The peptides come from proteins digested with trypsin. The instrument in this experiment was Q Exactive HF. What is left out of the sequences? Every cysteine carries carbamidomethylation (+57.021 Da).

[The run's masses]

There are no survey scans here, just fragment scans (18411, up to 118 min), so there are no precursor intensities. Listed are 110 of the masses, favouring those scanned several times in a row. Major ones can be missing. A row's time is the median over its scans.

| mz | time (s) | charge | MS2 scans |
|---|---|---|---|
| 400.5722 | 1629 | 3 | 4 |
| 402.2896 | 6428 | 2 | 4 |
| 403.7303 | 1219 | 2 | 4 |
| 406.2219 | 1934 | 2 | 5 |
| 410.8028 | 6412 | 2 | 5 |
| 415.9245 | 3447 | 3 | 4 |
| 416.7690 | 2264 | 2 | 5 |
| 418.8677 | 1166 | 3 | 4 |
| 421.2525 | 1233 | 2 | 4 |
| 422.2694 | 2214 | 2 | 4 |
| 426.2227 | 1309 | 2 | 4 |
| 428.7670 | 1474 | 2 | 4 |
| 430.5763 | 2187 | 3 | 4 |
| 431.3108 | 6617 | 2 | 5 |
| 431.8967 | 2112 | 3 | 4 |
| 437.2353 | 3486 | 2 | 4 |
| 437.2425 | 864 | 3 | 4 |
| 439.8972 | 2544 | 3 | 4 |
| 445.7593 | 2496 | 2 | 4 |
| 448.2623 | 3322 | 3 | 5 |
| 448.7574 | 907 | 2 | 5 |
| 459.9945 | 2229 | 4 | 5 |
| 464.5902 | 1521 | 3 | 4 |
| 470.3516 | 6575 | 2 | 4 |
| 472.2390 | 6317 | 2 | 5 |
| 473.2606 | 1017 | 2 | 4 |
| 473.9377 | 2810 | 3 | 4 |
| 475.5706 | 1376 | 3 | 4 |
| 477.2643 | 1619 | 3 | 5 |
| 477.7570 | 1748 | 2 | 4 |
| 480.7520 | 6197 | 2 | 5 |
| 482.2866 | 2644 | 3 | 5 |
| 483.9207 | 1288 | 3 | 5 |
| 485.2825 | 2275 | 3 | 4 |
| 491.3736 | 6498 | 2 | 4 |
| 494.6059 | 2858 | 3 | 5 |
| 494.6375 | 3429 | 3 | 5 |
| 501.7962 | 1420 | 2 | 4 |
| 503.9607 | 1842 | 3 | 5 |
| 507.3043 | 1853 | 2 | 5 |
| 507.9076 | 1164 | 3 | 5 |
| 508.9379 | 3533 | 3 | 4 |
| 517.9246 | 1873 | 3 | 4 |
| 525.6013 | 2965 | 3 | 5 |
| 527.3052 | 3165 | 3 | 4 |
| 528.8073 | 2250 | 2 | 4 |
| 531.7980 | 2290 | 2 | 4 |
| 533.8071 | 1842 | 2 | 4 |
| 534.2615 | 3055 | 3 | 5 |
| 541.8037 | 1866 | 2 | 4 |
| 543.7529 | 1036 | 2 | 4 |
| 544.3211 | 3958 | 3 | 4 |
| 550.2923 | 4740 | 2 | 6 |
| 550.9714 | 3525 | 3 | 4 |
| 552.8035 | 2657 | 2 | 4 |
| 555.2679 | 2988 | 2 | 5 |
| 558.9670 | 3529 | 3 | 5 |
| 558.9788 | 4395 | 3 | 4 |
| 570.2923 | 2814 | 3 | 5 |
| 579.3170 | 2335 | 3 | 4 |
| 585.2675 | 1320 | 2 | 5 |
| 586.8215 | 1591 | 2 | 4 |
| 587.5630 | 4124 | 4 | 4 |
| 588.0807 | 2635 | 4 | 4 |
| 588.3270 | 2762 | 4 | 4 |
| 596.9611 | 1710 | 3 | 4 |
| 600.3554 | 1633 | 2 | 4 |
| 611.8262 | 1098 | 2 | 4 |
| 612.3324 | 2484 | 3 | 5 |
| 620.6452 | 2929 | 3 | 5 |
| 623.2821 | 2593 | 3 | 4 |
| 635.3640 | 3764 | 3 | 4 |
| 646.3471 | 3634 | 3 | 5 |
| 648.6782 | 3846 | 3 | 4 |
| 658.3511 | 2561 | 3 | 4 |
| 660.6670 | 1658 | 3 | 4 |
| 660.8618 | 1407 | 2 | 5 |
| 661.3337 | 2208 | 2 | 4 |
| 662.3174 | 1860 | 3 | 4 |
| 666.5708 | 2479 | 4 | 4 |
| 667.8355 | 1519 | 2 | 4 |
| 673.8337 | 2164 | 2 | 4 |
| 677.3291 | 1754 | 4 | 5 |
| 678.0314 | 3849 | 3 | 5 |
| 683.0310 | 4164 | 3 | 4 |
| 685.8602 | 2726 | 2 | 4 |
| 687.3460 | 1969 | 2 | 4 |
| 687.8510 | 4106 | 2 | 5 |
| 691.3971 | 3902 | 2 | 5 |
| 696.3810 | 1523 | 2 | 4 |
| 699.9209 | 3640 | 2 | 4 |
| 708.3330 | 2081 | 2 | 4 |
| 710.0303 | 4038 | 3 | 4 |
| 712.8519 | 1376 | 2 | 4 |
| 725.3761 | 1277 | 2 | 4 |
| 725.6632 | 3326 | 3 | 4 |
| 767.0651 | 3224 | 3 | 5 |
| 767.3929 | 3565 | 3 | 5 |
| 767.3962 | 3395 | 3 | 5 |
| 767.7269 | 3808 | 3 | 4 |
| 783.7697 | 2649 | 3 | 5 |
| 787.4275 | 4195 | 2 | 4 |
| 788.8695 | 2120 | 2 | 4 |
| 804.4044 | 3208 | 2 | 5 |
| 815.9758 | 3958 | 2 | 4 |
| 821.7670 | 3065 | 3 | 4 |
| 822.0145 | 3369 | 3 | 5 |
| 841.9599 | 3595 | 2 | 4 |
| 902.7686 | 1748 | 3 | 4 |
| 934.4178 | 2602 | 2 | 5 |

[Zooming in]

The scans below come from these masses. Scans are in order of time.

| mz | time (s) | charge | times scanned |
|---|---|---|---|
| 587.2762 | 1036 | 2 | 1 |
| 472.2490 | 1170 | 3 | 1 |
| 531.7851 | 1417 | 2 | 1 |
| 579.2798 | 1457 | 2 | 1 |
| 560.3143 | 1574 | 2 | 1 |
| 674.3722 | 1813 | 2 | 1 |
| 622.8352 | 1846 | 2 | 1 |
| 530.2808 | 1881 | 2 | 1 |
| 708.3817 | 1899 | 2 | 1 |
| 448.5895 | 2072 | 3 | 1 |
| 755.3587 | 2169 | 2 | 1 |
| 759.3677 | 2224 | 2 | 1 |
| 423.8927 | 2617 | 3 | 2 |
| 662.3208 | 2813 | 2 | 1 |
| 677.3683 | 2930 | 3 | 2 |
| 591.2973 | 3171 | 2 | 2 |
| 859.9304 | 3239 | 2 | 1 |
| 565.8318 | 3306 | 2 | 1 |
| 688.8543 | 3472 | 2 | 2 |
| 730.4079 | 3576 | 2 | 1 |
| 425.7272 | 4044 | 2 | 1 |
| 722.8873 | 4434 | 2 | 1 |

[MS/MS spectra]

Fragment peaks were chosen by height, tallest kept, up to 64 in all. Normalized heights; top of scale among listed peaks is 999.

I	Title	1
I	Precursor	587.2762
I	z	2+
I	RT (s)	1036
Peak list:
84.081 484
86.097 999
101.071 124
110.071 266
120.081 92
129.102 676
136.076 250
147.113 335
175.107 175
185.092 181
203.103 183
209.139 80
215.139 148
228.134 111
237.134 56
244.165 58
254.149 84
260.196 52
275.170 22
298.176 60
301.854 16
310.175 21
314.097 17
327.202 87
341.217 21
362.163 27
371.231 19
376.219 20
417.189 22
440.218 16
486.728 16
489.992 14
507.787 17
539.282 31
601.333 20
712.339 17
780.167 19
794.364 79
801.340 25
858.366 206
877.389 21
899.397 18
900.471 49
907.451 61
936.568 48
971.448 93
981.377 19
Peptide: TTLGM[Oxidation]DYTQK (0.99)
Annotation: 86.097 immonium L/I | 129.102 y1-H2O | 84.081 immonium K-NH3 | 147.113 y1 | 136.076 immonium Y | 858.366 y7 | 203.103 b2 | 185.092 b2-H2O | 175.107 a2 | 215.139 int. TL | 101.071 immonium Q | 971.448 y8 | 794.364 y7-CH4SO | 907.451 y8-CH4SO | 298.176 b3-H2O | 539.282 y4 | 801.340 y6 | 275.170 y2 | 376.219 y3

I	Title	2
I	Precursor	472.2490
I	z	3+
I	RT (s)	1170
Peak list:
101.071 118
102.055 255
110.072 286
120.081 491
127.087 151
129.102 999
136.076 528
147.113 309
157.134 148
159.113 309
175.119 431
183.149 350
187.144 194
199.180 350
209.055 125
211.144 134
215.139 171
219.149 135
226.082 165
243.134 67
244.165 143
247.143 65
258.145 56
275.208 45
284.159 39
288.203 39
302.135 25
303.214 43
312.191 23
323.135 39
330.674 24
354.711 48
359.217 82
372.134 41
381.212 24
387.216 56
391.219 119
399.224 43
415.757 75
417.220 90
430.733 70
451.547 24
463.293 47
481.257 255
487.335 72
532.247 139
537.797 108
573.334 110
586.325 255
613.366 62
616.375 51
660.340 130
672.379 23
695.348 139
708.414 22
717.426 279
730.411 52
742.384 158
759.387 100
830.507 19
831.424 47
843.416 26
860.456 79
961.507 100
Peptide: ENPITSIKDQNR (0.99)
Annotation: 175.119 y1 | 102.055 a1 | 481.257 y8++ | 586.325 y10++ | 226.082 b2-H2O | 532.247 y4 | 660.340 y5 | 391.219 y10+++ | 101.071 immonium Q | 537.797 y9++ | 961.507 y8 | 417.220 y3 | 860.456 y7 | 430.733 y7++ | 387.216 y6++ | 399.224 int. PITS | 323.135 b3-H2O | 330.674 y5++ | 312.191 int. PIT

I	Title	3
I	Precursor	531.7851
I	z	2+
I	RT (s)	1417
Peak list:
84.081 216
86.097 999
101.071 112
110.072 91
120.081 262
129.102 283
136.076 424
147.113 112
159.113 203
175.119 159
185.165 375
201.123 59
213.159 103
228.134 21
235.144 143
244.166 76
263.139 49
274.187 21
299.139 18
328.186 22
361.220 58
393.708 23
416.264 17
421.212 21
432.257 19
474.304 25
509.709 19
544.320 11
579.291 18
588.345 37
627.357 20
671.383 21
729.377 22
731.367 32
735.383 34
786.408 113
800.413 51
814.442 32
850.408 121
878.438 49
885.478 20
Peptide: LVDM[Oxidation]NLSVR (0.99)
Annotation: 86.097 immonium L/I | 185.165 a2 | 175.119 y1 | 850.408 y7 | 786.408 y7-CH4SO | 213.159 b2 | 201.123 int. LS | 361.220 y3 | 588.345 y5 | 735.383 y6 | 474.304 y4 | 328.186 b3 | 274.187 y2 | 671.383 y6-CH4SO | 228.134 int. NL | 885.478 y8-CH4SO

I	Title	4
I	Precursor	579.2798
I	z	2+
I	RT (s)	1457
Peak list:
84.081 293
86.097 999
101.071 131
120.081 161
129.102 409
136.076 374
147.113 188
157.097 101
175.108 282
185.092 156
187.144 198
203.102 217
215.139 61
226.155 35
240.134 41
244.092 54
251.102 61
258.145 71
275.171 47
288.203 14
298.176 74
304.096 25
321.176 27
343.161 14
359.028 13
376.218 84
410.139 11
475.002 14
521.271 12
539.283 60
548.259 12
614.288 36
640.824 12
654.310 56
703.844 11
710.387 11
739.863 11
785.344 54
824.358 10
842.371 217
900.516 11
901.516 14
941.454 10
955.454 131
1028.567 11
Relative to scan 1, this peptide measures about 15.99 Da lighter. Recurring here: scan 1's b2, y1, y2, y3 and y4. Moved by the same mass: scan 1's y6 to 785.344, y7 to 842.371, y8 to 955.454.
Peptide: TTLGMDYTQK (0.99)
Annotation: 86.097 immonium L/I | 129.102 y1-H2O | 136.076 immonium Y | 84.081 immonium K-NH3 | 175.108 a2 | 842.371 y7 | 203.102 b2 | 187.144 int. TL-CO | 147.113 y1 | 185.092 b2-H2O | 101.071 immonium Q | 955.454 y8 | 376.218 y3 | 298.176 b3-H2O | 258.145 y2-NH3 | 215.139 int. TL | 539.283 y4 | 654.310 y5 | 785.344 y6 | 275.171 y2 | 304.096 int. GMD | 521.271 y4-H2O | 410.139 int. MDY | 824.358 y7-H2O

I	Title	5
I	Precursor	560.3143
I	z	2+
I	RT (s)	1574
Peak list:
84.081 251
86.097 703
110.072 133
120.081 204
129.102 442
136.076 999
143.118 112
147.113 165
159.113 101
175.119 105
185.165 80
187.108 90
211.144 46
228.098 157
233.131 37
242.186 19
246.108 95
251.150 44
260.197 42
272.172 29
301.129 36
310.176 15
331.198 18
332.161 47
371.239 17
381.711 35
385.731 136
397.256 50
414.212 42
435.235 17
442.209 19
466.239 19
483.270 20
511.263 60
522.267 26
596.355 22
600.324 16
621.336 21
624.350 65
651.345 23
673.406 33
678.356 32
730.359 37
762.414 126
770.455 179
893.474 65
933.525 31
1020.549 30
Peptide: VSYPIYHIK (0.99)
Annotation: 136.076 immonium Y | 86.097 immonium L/I | 129.102 y1-H2O | 84.081 immonium K-NH3 | 770.455 y6 | 147.113 y1 | 385.731 y6++ | 110.072 immonium H | 159.113 a2 | 187.108 b2 | 624.350 int. PIYHI | 511.263 int. PIYH | 397.256 y3 | 332.161 b3-H2O | 211.144 int. PI | 251.150 int. HI | 260.197 y2 | 414.212 int. IYH | 301.129 int. YH | 673.406 y5 | 933.525 y7 | 1020.549 y8 | 242.186 y2-H2O

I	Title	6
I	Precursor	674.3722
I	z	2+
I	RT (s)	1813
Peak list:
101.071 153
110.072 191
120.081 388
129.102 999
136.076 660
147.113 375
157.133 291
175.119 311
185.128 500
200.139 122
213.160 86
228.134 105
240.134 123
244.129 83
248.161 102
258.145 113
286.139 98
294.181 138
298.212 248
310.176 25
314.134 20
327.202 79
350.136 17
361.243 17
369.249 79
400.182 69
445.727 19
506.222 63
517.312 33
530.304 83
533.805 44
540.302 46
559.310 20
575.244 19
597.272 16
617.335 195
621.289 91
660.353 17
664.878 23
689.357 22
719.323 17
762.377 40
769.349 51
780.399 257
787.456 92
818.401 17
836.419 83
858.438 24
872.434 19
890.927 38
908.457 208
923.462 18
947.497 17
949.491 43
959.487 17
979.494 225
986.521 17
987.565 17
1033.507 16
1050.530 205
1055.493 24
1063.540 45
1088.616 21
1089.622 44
Peptide: ALIAAQYSGAQVR (0.98)
Annotation: 136.076 immonium Y | 185.128 b2 | 175.119 y1 | 157.133 a2 | 780.399 y7 | 298.212 b3 | 979.494 y9 | 908.457 y8 | 1050.530 y10 | 617.335 y6 | 101.071 immonium Q | 200.139 int. QV-CO | 228.134 int. QV | 530.304 y5 | 369.249 b4 | 858.438 b9-NH3 | 445.727 y8-H2O++ | 1033.507 y10-NH3

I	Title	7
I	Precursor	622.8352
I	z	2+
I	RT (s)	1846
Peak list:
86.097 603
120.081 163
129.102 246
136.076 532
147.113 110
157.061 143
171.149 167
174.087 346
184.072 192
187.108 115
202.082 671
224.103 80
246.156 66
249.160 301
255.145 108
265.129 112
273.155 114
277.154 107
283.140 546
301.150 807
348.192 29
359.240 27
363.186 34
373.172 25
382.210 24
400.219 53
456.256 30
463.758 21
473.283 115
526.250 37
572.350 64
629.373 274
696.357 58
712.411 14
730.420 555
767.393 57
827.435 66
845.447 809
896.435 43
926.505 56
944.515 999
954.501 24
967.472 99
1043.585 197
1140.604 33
Peptide: NSVVDTGVNLAR (0.99)
Annotation: 944.515 y9 | 845.447 y8 | 301.150 b3 | 202.082 b2 | 86.097 immonium L/I | 730.420 y7 | 283.140 b3-H2O | 174.087 a2 | 629.373 y6 | 1043.585 y10 | 184.072 b2-H2O | 473.283 y4 | 187.108 int. SV | 273.155 a3 | 246.156 y2 | 827.435 y8-H2O | 572.350 y5 | 926.505 y9-H2O | 400.219 b4 | 456.256 y4-NH3 | 359.240 y3 | 373.172 int. VDTG | 382.210 b4-H2O | 463.758 y9-H2O++ | 712.411 y7-H2O

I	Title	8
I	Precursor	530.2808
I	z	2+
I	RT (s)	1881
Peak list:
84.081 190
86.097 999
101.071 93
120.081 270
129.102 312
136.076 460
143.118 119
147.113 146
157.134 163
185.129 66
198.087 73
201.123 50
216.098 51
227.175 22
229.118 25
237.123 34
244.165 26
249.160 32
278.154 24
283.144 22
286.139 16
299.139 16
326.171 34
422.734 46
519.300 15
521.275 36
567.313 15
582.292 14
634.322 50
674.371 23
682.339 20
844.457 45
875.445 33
Peptide: QSPIDLQMK (0.99)
Annotation: 86.097 immonium L/I | 129.102 y1-H2O | 84.081 immonium K-NH3 | 147.113 y1 | 101.071 a1 | 198.087 b2-H2O | 216.098 b2 | 201.123 int. ID-CO | 634.322 y5 | 422.734 y7++ | 844.457 y7 | 521.275 p-H2O++ | 326.171 int. PID | 229.118 int. ID | 278.154 y2 | 567.313 int. PIDLQ | 519.300 y4

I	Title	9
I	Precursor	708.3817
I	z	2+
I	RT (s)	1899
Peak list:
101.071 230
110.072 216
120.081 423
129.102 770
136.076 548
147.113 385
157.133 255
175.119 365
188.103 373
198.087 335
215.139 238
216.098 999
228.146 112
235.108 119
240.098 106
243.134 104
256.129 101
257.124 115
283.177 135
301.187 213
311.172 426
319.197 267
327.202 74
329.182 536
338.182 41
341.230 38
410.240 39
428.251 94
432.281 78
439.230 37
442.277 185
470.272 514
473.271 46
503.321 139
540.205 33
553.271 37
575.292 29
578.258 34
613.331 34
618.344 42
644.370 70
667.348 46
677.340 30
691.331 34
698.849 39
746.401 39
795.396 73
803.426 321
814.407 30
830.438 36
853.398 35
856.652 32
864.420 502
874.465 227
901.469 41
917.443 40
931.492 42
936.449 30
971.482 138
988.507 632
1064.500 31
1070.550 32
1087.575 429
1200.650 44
Peptide: NTLVNAGQDALTAK (0.99)
Annotation: 216.098 b2 | 129.102 y1-H2O | 988.507 y10 | 329.182 b3 | 1087.575 y11 | 311.172 b3-H2O | 147.113 y1 | 188.103 a2 | 198.087 b2-H2O | 803.426 y8 | 319.197 y3 | 215.139 int. TL | 101.071 immonium Q | 874.465 y9 | 301.187 a3 | 503.321 y5 | 971.482 y10-NH3 | 257.124 int. AGQ | 428.251 b4 | 432.281 y4 | 327.202 int. LVN | 1200.650 y12 | 618.344 y6 | 410.240 b4-H2O | 746.401 y7 | 613.331 b6 | 1070.550 y11-NH3

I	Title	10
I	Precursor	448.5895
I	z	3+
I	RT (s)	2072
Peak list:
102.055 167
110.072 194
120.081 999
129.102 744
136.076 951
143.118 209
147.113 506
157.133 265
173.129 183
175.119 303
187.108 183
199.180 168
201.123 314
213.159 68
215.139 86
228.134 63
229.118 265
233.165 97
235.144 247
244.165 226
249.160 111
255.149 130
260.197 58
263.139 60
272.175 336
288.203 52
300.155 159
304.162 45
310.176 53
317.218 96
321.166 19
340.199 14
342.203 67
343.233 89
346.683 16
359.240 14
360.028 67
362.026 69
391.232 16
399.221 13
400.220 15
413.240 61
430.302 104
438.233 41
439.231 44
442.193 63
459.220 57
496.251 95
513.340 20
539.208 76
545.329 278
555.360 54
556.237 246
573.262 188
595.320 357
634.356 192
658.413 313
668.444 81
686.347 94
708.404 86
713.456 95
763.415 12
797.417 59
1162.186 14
Peptide: KSENNLLDLAVK (0.98)
Annotation: 129.102 y1-H2O | 147.113 y1 | 658.413 y6 | 545.329 y5 | 556.237 b5-NH3 | 573.262 b5 | 102.055 immonium E | 430.302 y4 | 317.218 y3 | 686.347 b6 | 442.193 b4-NH3 | 459.220 b4 | 400.220 b7++

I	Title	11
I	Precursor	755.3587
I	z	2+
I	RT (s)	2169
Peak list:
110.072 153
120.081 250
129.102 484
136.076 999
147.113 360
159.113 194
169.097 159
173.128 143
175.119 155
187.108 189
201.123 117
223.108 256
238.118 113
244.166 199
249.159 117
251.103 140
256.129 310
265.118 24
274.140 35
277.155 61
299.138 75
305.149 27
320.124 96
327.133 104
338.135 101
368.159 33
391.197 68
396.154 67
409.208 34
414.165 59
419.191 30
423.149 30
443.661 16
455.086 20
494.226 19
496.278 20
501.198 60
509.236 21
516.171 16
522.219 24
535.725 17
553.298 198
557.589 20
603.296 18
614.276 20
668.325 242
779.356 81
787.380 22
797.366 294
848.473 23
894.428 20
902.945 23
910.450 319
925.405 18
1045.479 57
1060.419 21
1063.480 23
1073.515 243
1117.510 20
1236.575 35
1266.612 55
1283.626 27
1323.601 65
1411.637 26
Peptide: VSSYYIEN[Deamidated]GSYVK (0.99)
Annotation: 136.076 immonium Y | 129.102 y1-H2O | 147.113 y1 | 910.450 y8 | 256.129 b3-H2O | 797.366 y7 | 223.108 int. SY-CO | 1073.515 y9 | 668.325 y6 | 553.298 y5 | 159.113 a2 | 187.108 b2 | 169.097 b2-H2O | 251.103 int. SY | 249.159 int. YI-CO | 327.133 int. YY | 338.135 int. SSY | 320.124 int. SSY-H2O | 779.356 y7-H2O | 299.138 int. YY-CO | 396.154 int. SYY-H2O | 1323.601 y11 | 277.155 int. YI | 501.198 int. SSYY | 414.165 int. SYY | 274.140 b3 | 1236.575 y10 | 419.191 b4-H2O | 423.149 int. N[Deamidated]GSY | 496.278 y4

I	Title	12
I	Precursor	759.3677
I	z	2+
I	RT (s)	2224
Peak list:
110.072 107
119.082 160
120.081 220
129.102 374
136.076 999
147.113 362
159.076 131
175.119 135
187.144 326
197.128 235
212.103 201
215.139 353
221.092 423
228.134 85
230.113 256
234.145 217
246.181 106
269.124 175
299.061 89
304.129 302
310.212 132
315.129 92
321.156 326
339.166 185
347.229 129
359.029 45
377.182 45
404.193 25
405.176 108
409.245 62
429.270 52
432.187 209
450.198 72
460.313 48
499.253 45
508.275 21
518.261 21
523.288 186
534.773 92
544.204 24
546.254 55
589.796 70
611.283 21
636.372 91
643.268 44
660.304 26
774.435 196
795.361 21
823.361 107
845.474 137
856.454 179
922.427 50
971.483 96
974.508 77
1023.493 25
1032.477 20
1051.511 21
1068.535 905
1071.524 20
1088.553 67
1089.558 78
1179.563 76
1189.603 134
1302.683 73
Peptide: YGTQPDGYINYVK (0.99)
Annotation: 136.076 immonium Y | 1068.535 y9 | 221.092 b2 | 129.102 y1-H2O | 147.113 y1 | 304.129 b3-H2O | 230.113 int. TQ | 432.187 b4-H2O | 212.103 int. TQ-H2O | 523.288 y4 | 856.454 y7 | 159.076 int. GT | 246.181 y2 | 971.483 y8 | 534.773 y9++ | 636.372 y5 | 228.134 int. IN | 1179.563 y10-NH3 | 450.198 b4 | 589.796 y10-H2O++ | 409.245 y3 | 546.254 int. PDGYI | 377.182 int. NYV | 1051.511 y9-NH3

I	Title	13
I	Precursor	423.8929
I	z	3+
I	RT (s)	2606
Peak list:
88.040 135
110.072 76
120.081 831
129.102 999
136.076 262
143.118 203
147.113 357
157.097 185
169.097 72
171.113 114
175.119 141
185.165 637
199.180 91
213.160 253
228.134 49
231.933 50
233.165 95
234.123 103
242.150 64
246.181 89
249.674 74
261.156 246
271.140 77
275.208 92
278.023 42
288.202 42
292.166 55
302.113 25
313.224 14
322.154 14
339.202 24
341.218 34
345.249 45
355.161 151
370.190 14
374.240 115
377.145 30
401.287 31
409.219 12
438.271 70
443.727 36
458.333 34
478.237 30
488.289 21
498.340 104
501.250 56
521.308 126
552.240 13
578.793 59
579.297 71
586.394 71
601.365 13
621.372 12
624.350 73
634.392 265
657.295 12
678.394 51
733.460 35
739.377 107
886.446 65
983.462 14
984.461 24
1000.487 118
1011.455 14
Peptide: LGVNFDWYKK (0.99)
Annotation: 129.102 y1-H2O | 120.081 immonium F | 147.113 y1 | 136.076 immonium Y | 143.118 a2 | 88.040 immonium D | 1000.487 y7 | 171.113 b2 | 739.377 y5 | 275.208 y2 | 271.140 int. GVN | 624.350 y4 | 579.297 y9++ isotope | 438.271 y3 | 886.446 y6 | 578.793 y9++ | 443.727 y6++ | 377.145 int. NFD | 370.190 y5++ | 983.462 y7-NH3

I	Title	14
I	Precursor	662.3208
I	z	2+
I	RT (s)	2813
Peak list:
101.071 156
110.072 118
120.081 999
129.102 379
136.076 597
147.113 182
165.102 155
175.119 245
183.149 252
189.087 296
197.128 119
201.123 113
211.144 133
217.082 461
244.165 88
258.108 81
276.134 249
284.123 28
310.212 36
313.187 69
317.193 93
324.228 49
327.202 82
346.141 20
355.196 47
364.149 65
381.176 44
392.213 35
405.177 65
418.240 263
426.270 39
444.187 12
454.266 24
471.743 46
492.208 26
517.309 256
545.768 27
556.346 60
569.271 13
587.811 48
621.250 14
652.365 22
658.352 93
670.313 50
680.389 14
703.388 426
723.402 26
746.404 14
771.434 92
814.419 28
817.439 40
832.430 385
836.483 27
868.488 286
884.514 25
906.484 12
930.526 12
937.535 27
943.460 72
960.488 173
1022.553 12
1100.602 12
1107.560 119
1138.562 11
Peptide: SEFQEWVTAAR (0.99)
Annotation: 120.081 immonium F | 217.082 b2 | 703.388 y6 | 832.430 y7 | 189.087 a2 | 418.240 y4 | 517.309 y5 | 276.134 int. FQ | 175.119 y1 | 960.488 y8 | 101.071 immonium Q | 1107.560 y9 | 201.123 int. VT | 317.193 y3 | 258.108 int. QE | 943.460 y8-NH3 | 364.149 b3 | 405.177 int. EFQ | 471.743 y8-H2O++ | 814.419 y7-H2O | 545.768 y9-NH3++ | 492.208 b4 | 346.141 b3-H2O | 621.250 b5 | 444.187 int. QEW

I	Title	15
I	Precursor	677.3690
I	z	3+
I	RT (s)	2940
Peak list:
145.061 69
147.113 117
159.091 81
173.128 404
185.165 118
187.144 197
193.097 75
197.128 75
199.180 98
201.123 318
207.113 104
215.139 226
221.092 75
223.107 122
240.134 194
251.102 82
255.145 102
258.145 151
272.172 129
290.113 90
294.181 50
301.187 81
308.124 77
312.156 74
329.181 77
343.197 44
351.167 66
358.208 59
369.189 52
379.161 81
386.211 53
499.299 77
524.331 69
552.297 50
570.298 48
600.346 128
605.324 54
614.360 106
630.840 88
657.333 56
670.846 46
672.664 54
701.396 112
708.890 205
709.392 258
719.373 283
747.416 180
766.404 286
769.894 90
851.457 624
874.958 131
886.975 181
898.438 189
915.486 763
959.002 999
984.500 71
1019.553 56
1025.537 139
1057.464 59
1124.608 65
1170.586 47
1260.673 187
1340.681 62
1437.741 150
Peptide: ISGAGIDRPPYGVFTINPR (0.99)
Annotation: 959.002 y18++ | 915.486 y17++ | 851.457 y15++ | 173.128 a2 | 201.123 b2 | 766.404 b15++ | 709.392 y12++ isotope | 215.139 int. TI | 708.890 y12++ | 187.144 int. TI-CO | 240.134 b3-H2O | 1260.673 y11 | 886.975 y16++ | 747.416 y6 | 258.145 b3 | 272.172 y2 | 600.346 y5 | 255.145 y2-NH3 | 630.840 y11++ | 301.187 a4 | 499.299 y4 | 329.181 b4 | 197.128 int. TI-H2O | 193.097 int. YG-CO | 221.092 int. YG | 145.061 int. SG | 386.211 y3 | 369.189 y3-NH3

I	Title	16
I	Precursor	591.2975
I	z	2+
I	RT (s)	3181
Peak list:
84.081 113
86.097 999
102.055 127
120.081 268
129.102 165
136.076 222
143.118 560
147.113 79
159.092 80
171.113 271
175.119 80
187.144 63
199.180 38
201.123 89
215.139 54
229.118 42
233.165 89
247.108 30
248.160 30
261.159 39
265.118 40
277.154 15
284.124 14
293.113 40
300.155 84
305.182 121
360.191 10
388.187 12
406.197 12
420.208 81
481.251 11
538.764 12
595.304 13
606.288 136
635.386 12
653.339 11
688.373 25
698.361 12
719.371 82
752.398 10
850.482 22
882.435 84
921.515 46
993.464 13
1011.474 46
Peptide: GLEYLWDGTK (0.99)
Annotation: 86.097 immonium L/I | 143.118 a2 | 171.113 b2 | 136.076 immonium Y | 129.102 y1-H2O | 606.288 y5 | 102.055 immonium E | 305.182 y3 | 84.081 immonium K-NH3 | 300.155 b3 | 882.435 y7 | 719.371 y6 | 420.208 y4 | 159.092 immonium W | 147.113 y1 | 1011.474 y8 | 265.118 int. EY-CO | 293.113 int. EY | 248.160 y2 | 277.154 int. YL | 993.464 y8-H2O | 406.197 int. LEY | 388.187 int. LEY-H2O | 360.191 y6++

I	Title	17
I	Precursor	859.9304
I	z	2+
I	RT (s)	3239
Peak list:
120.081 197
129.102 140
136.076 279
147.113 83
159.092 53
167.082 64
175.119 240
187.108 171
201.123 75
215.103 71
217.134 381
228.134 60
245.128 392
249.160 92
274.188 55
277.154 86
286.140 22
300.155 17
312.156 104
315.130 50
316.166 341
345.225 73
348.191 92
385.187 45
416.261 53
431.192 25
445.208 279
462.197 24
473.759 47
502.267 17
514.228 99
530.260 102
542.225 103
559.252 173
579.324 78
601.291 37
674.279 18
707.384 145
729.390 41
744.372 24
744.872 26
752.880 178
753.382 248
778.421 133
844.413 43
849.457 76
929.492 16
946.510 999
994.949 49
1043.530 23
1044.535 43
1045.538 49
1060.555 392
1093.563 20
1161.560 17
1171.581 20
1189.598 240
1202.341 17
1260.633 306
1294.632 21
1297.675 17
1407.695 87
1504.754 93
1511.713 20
Peptide: DVPFAENPAAQYAAVR (0.99)
Annotation: 946.510 y9 | 1060.555 y10 | 245.128 int. PF | 217.134 int. PF-CO | 316.166 int. PFA | 1260.633 y12 | 136.076 immonium Y | 445.208 int. PFAE | 753.382 y14++ isotope | 175.119 y1 | 1189.598 y11 | 120.081 immonium F | 752.880 y14++ | 559.252 int. PFAEN | 187.108 a2 | 707.384 y6 | 778.421 y7 | 312.156 b3 | 530.260 b5 | 1504.754 y14 | 1407.695 y13 | 579.324 y5 | 849.457 y8 | 345.225 y3 | 215.103 b2 | 274.188 y2 | 416.261 y4 | 315.130 int. AEN | 473.759 y9++ | 744.872 y14-NH3++ isotope | 744.372 y14-NH3++ | 462.197 int. FAEN | 1043.530 y10-NH3 | 1171.581 y11-H2O | 502.267 a5 | 929.492 y9-NH3

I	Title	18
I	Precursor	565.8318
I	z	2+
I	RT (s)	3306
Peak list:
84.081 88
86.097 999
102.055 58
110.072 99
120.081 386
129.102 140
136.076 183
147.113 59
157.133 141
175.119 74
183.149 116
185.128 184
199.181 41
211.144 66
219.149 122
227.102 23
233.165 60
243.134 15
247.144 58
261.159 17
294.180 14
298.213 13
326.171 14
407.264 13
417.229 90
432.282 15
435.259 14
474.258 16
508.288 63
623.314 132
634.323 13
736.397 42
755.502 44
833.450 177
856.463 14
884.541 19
Peptide: no confident match

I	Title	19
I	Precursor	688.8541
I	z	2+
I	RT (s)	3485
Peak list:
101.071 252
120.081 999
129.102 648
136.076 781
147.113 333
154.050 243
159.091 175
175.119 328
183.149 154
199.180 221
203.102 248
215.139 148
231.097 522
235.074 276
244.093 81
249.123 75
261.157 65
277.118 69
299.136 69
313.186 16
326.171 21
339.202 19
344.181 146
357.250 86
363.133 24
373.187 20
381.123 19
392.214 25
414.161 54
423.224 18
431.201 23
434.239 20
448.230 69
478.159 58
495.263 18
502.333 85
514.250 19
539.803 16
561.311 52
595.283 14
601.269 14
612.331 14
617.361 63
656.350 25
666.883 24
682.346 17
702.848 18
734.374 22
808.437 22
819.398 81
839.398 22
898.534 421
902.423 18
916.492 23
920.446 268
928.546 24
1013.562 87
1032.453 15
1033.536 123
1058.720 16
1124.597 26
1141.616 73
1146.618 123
Peptide: TELLTEEIWSR (0.90)
Annotation: 231.097 b2 | 175.119 y1 | 920.446 y7 | 203.102 a2 | 159.091 immonium W | 344.181 b3 | 1146.618 y9 | 1033.536 y8 | 819.398 y6 | 448.230 y3 | 561.311 y4 | 431.201 y3-NH3 | 326.171 b3-H2O

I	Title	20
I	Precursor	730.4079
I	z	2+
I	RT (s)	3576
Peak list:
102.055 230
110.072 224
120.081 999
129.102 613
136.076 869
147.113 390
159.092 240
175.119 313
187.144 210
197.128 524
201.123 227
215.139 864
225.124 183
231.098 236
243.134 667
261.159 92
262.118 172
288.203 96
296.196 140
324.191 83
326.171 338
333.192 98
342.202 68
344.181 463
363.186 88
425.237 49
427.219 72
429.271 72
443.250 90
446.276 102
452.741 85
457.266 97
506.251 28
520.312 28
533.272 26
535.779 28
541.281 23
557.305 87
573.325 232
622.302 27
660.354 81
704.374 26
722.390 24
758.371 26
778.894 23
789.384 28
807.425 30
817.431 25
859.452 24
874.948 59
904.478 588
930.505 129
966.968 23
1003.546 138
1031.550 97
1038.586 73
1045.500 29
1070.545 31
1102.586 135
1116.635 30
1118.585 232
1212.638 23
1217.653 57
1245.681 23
Peptide: LTEIVPFSPITDK (0.99)
Annotation: 120.081 immonium F | 215.139 b2 | 243.134 int. EI | 129.102 y1-H2O | 904.478 y8 | 197.128 b2-H2O | 344.181 b3 | 147.113 y1 | 326.171 b3-H2O | 231.098 int. TE | 573.325 y5 | 102.055 immonium E | 187.144 a2 | 225.124 int. EI-H2O | 1003.546 y9 | 457.266 b4 | 443.250 int. TEIV | 363.186 y3 | 452.741 y8++ | 324.191 int. EIV-H2O | 660.354 y6 | 429.271 a4 | 427.219 int. PITD | 342.202 int. EIV | 807.425 y7 | 1116.635 y10 | 1245.681 y11

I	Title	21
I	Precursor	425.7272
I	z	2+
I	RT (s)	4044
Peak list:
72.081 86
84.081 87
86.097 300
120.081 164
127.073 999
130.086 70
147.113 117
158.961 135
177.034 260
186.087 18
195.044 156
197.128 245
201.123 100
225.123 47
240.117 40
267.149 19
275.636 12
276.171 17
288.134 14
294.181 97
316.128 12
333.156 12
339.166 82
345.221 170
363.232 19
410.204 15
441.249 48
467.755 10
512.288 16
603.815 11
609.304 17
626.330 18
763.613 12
Peptide: [Gln->pyro-Glu]-QINAFFK (0.99)
Annotation: 86.097 immonium L/I | 197.128 a2 | 120.081 immonium F | 147.113 y1 | 294.181 y2 | 84.081 immonium K-NH3 | 339.166 b3 | 130.086 y1-NH3 | 441.249 y3 | 225.123 b2 | 626.330 y5 | 609.304 y5-NH3 | 276.171 y2-H2O | 512.288 y4 | 410.204 b4 | 333.156 int. NAF

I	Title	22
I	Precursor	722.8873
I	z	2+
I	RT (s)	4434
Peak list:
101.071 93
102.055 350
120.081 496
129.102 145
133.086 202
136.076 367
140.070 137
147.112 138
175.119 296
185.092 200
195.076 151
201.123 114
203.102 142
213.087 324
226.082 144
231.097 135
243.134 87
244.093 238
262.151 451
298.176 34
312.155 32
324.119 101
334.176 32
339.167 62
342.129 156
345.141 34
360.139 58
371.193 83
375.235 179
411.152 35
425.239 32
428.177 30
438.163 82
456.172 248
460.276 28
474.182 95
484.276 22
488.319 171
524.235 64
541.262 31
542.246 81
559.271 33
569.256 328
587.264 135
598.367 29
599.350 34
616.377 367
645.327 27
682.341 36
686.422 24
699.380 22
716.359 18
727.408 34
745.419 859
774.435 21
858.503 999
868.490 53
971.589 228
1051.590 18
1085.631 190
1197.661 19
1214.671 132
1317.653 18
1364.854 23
Peptide: ETENLLEQLISR (0.99)
Annotation: 858.503 y7 | 745.419 y6 | 262.151 y2 | 616.377 y5 | 102.055 a1 | 569.256 b5-H2O | 213.087 b2-H2O | 175.119 y1 | 456.172 b4-H2O | 244.093 int. EN | 971.589 y8 | 1085.631 y9 | 375.235 y3 | 488.319 y4 | 342.129 b3-H2O | 226.082 int. EN-H2O | 203.102 a2 | 231.097 b2 | 587.264 b5 | 1214.671 y10 | 201.123 int. IS | 474.182 b4 | 101.071 immonium Q | 243.134 int. LE | 371.193 int. LEQ | 360.139 b3 | 682.341 b6-H2O | 599.350 y5-NH3 | 345.141 int. TEN | 727.408 y6-H2O | 559.271 a5 | 598.367 y5-H2O | 484.276 int. LLEQ

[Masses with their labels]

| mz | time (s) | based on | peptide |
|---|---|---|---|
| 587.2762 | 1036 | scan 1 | TTLGM[Oxidation]DYTQK |
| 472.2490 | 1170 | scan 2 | ENPITSIKDQNR |
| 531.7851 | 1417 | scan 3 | LVDM[Oxidation]NLSVR |
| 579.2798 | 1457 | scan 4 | TTLGMDYTQK |
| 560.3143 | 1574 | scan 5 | VSYPIYHIK |
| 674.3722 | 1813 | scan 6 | ALIAAQYSGAQVR |
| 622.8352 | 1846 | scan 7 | NSVVDTGVNLAR |
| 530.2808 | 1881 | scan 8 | QSPIDLQMK |
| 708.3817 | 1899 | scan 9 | NTLVNAGQDALTAK |
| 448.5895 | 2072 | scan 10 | KSENNLLDLAVK |
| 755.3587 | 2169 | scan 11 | VSSYYIEN[Deamidated]GSYVK |
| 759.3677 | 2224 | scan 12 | YGTQPDGYINYVK |
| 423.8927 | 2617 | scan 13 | LGVNFDWYKK |
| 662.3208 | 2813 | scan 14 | SEFQEWVTAAR |
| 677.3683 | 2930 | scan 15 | ISGAGIDRPPYGVFTINPR |
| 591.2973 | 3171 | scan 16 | GLEYLWDGTK |
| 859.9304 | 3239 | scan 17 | DVPFAENPAAQYAAVR |
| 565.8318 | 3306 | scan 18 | unknown |
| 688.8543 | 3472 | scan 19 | TELLTEEIWSR |
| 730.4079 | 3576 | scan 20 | LTEIVPFSPITDK |
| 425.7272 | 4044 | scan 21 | [Gln->pyro-Glu]-QINAFFK |
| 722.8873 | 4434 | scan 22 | ETENLLEQLISR |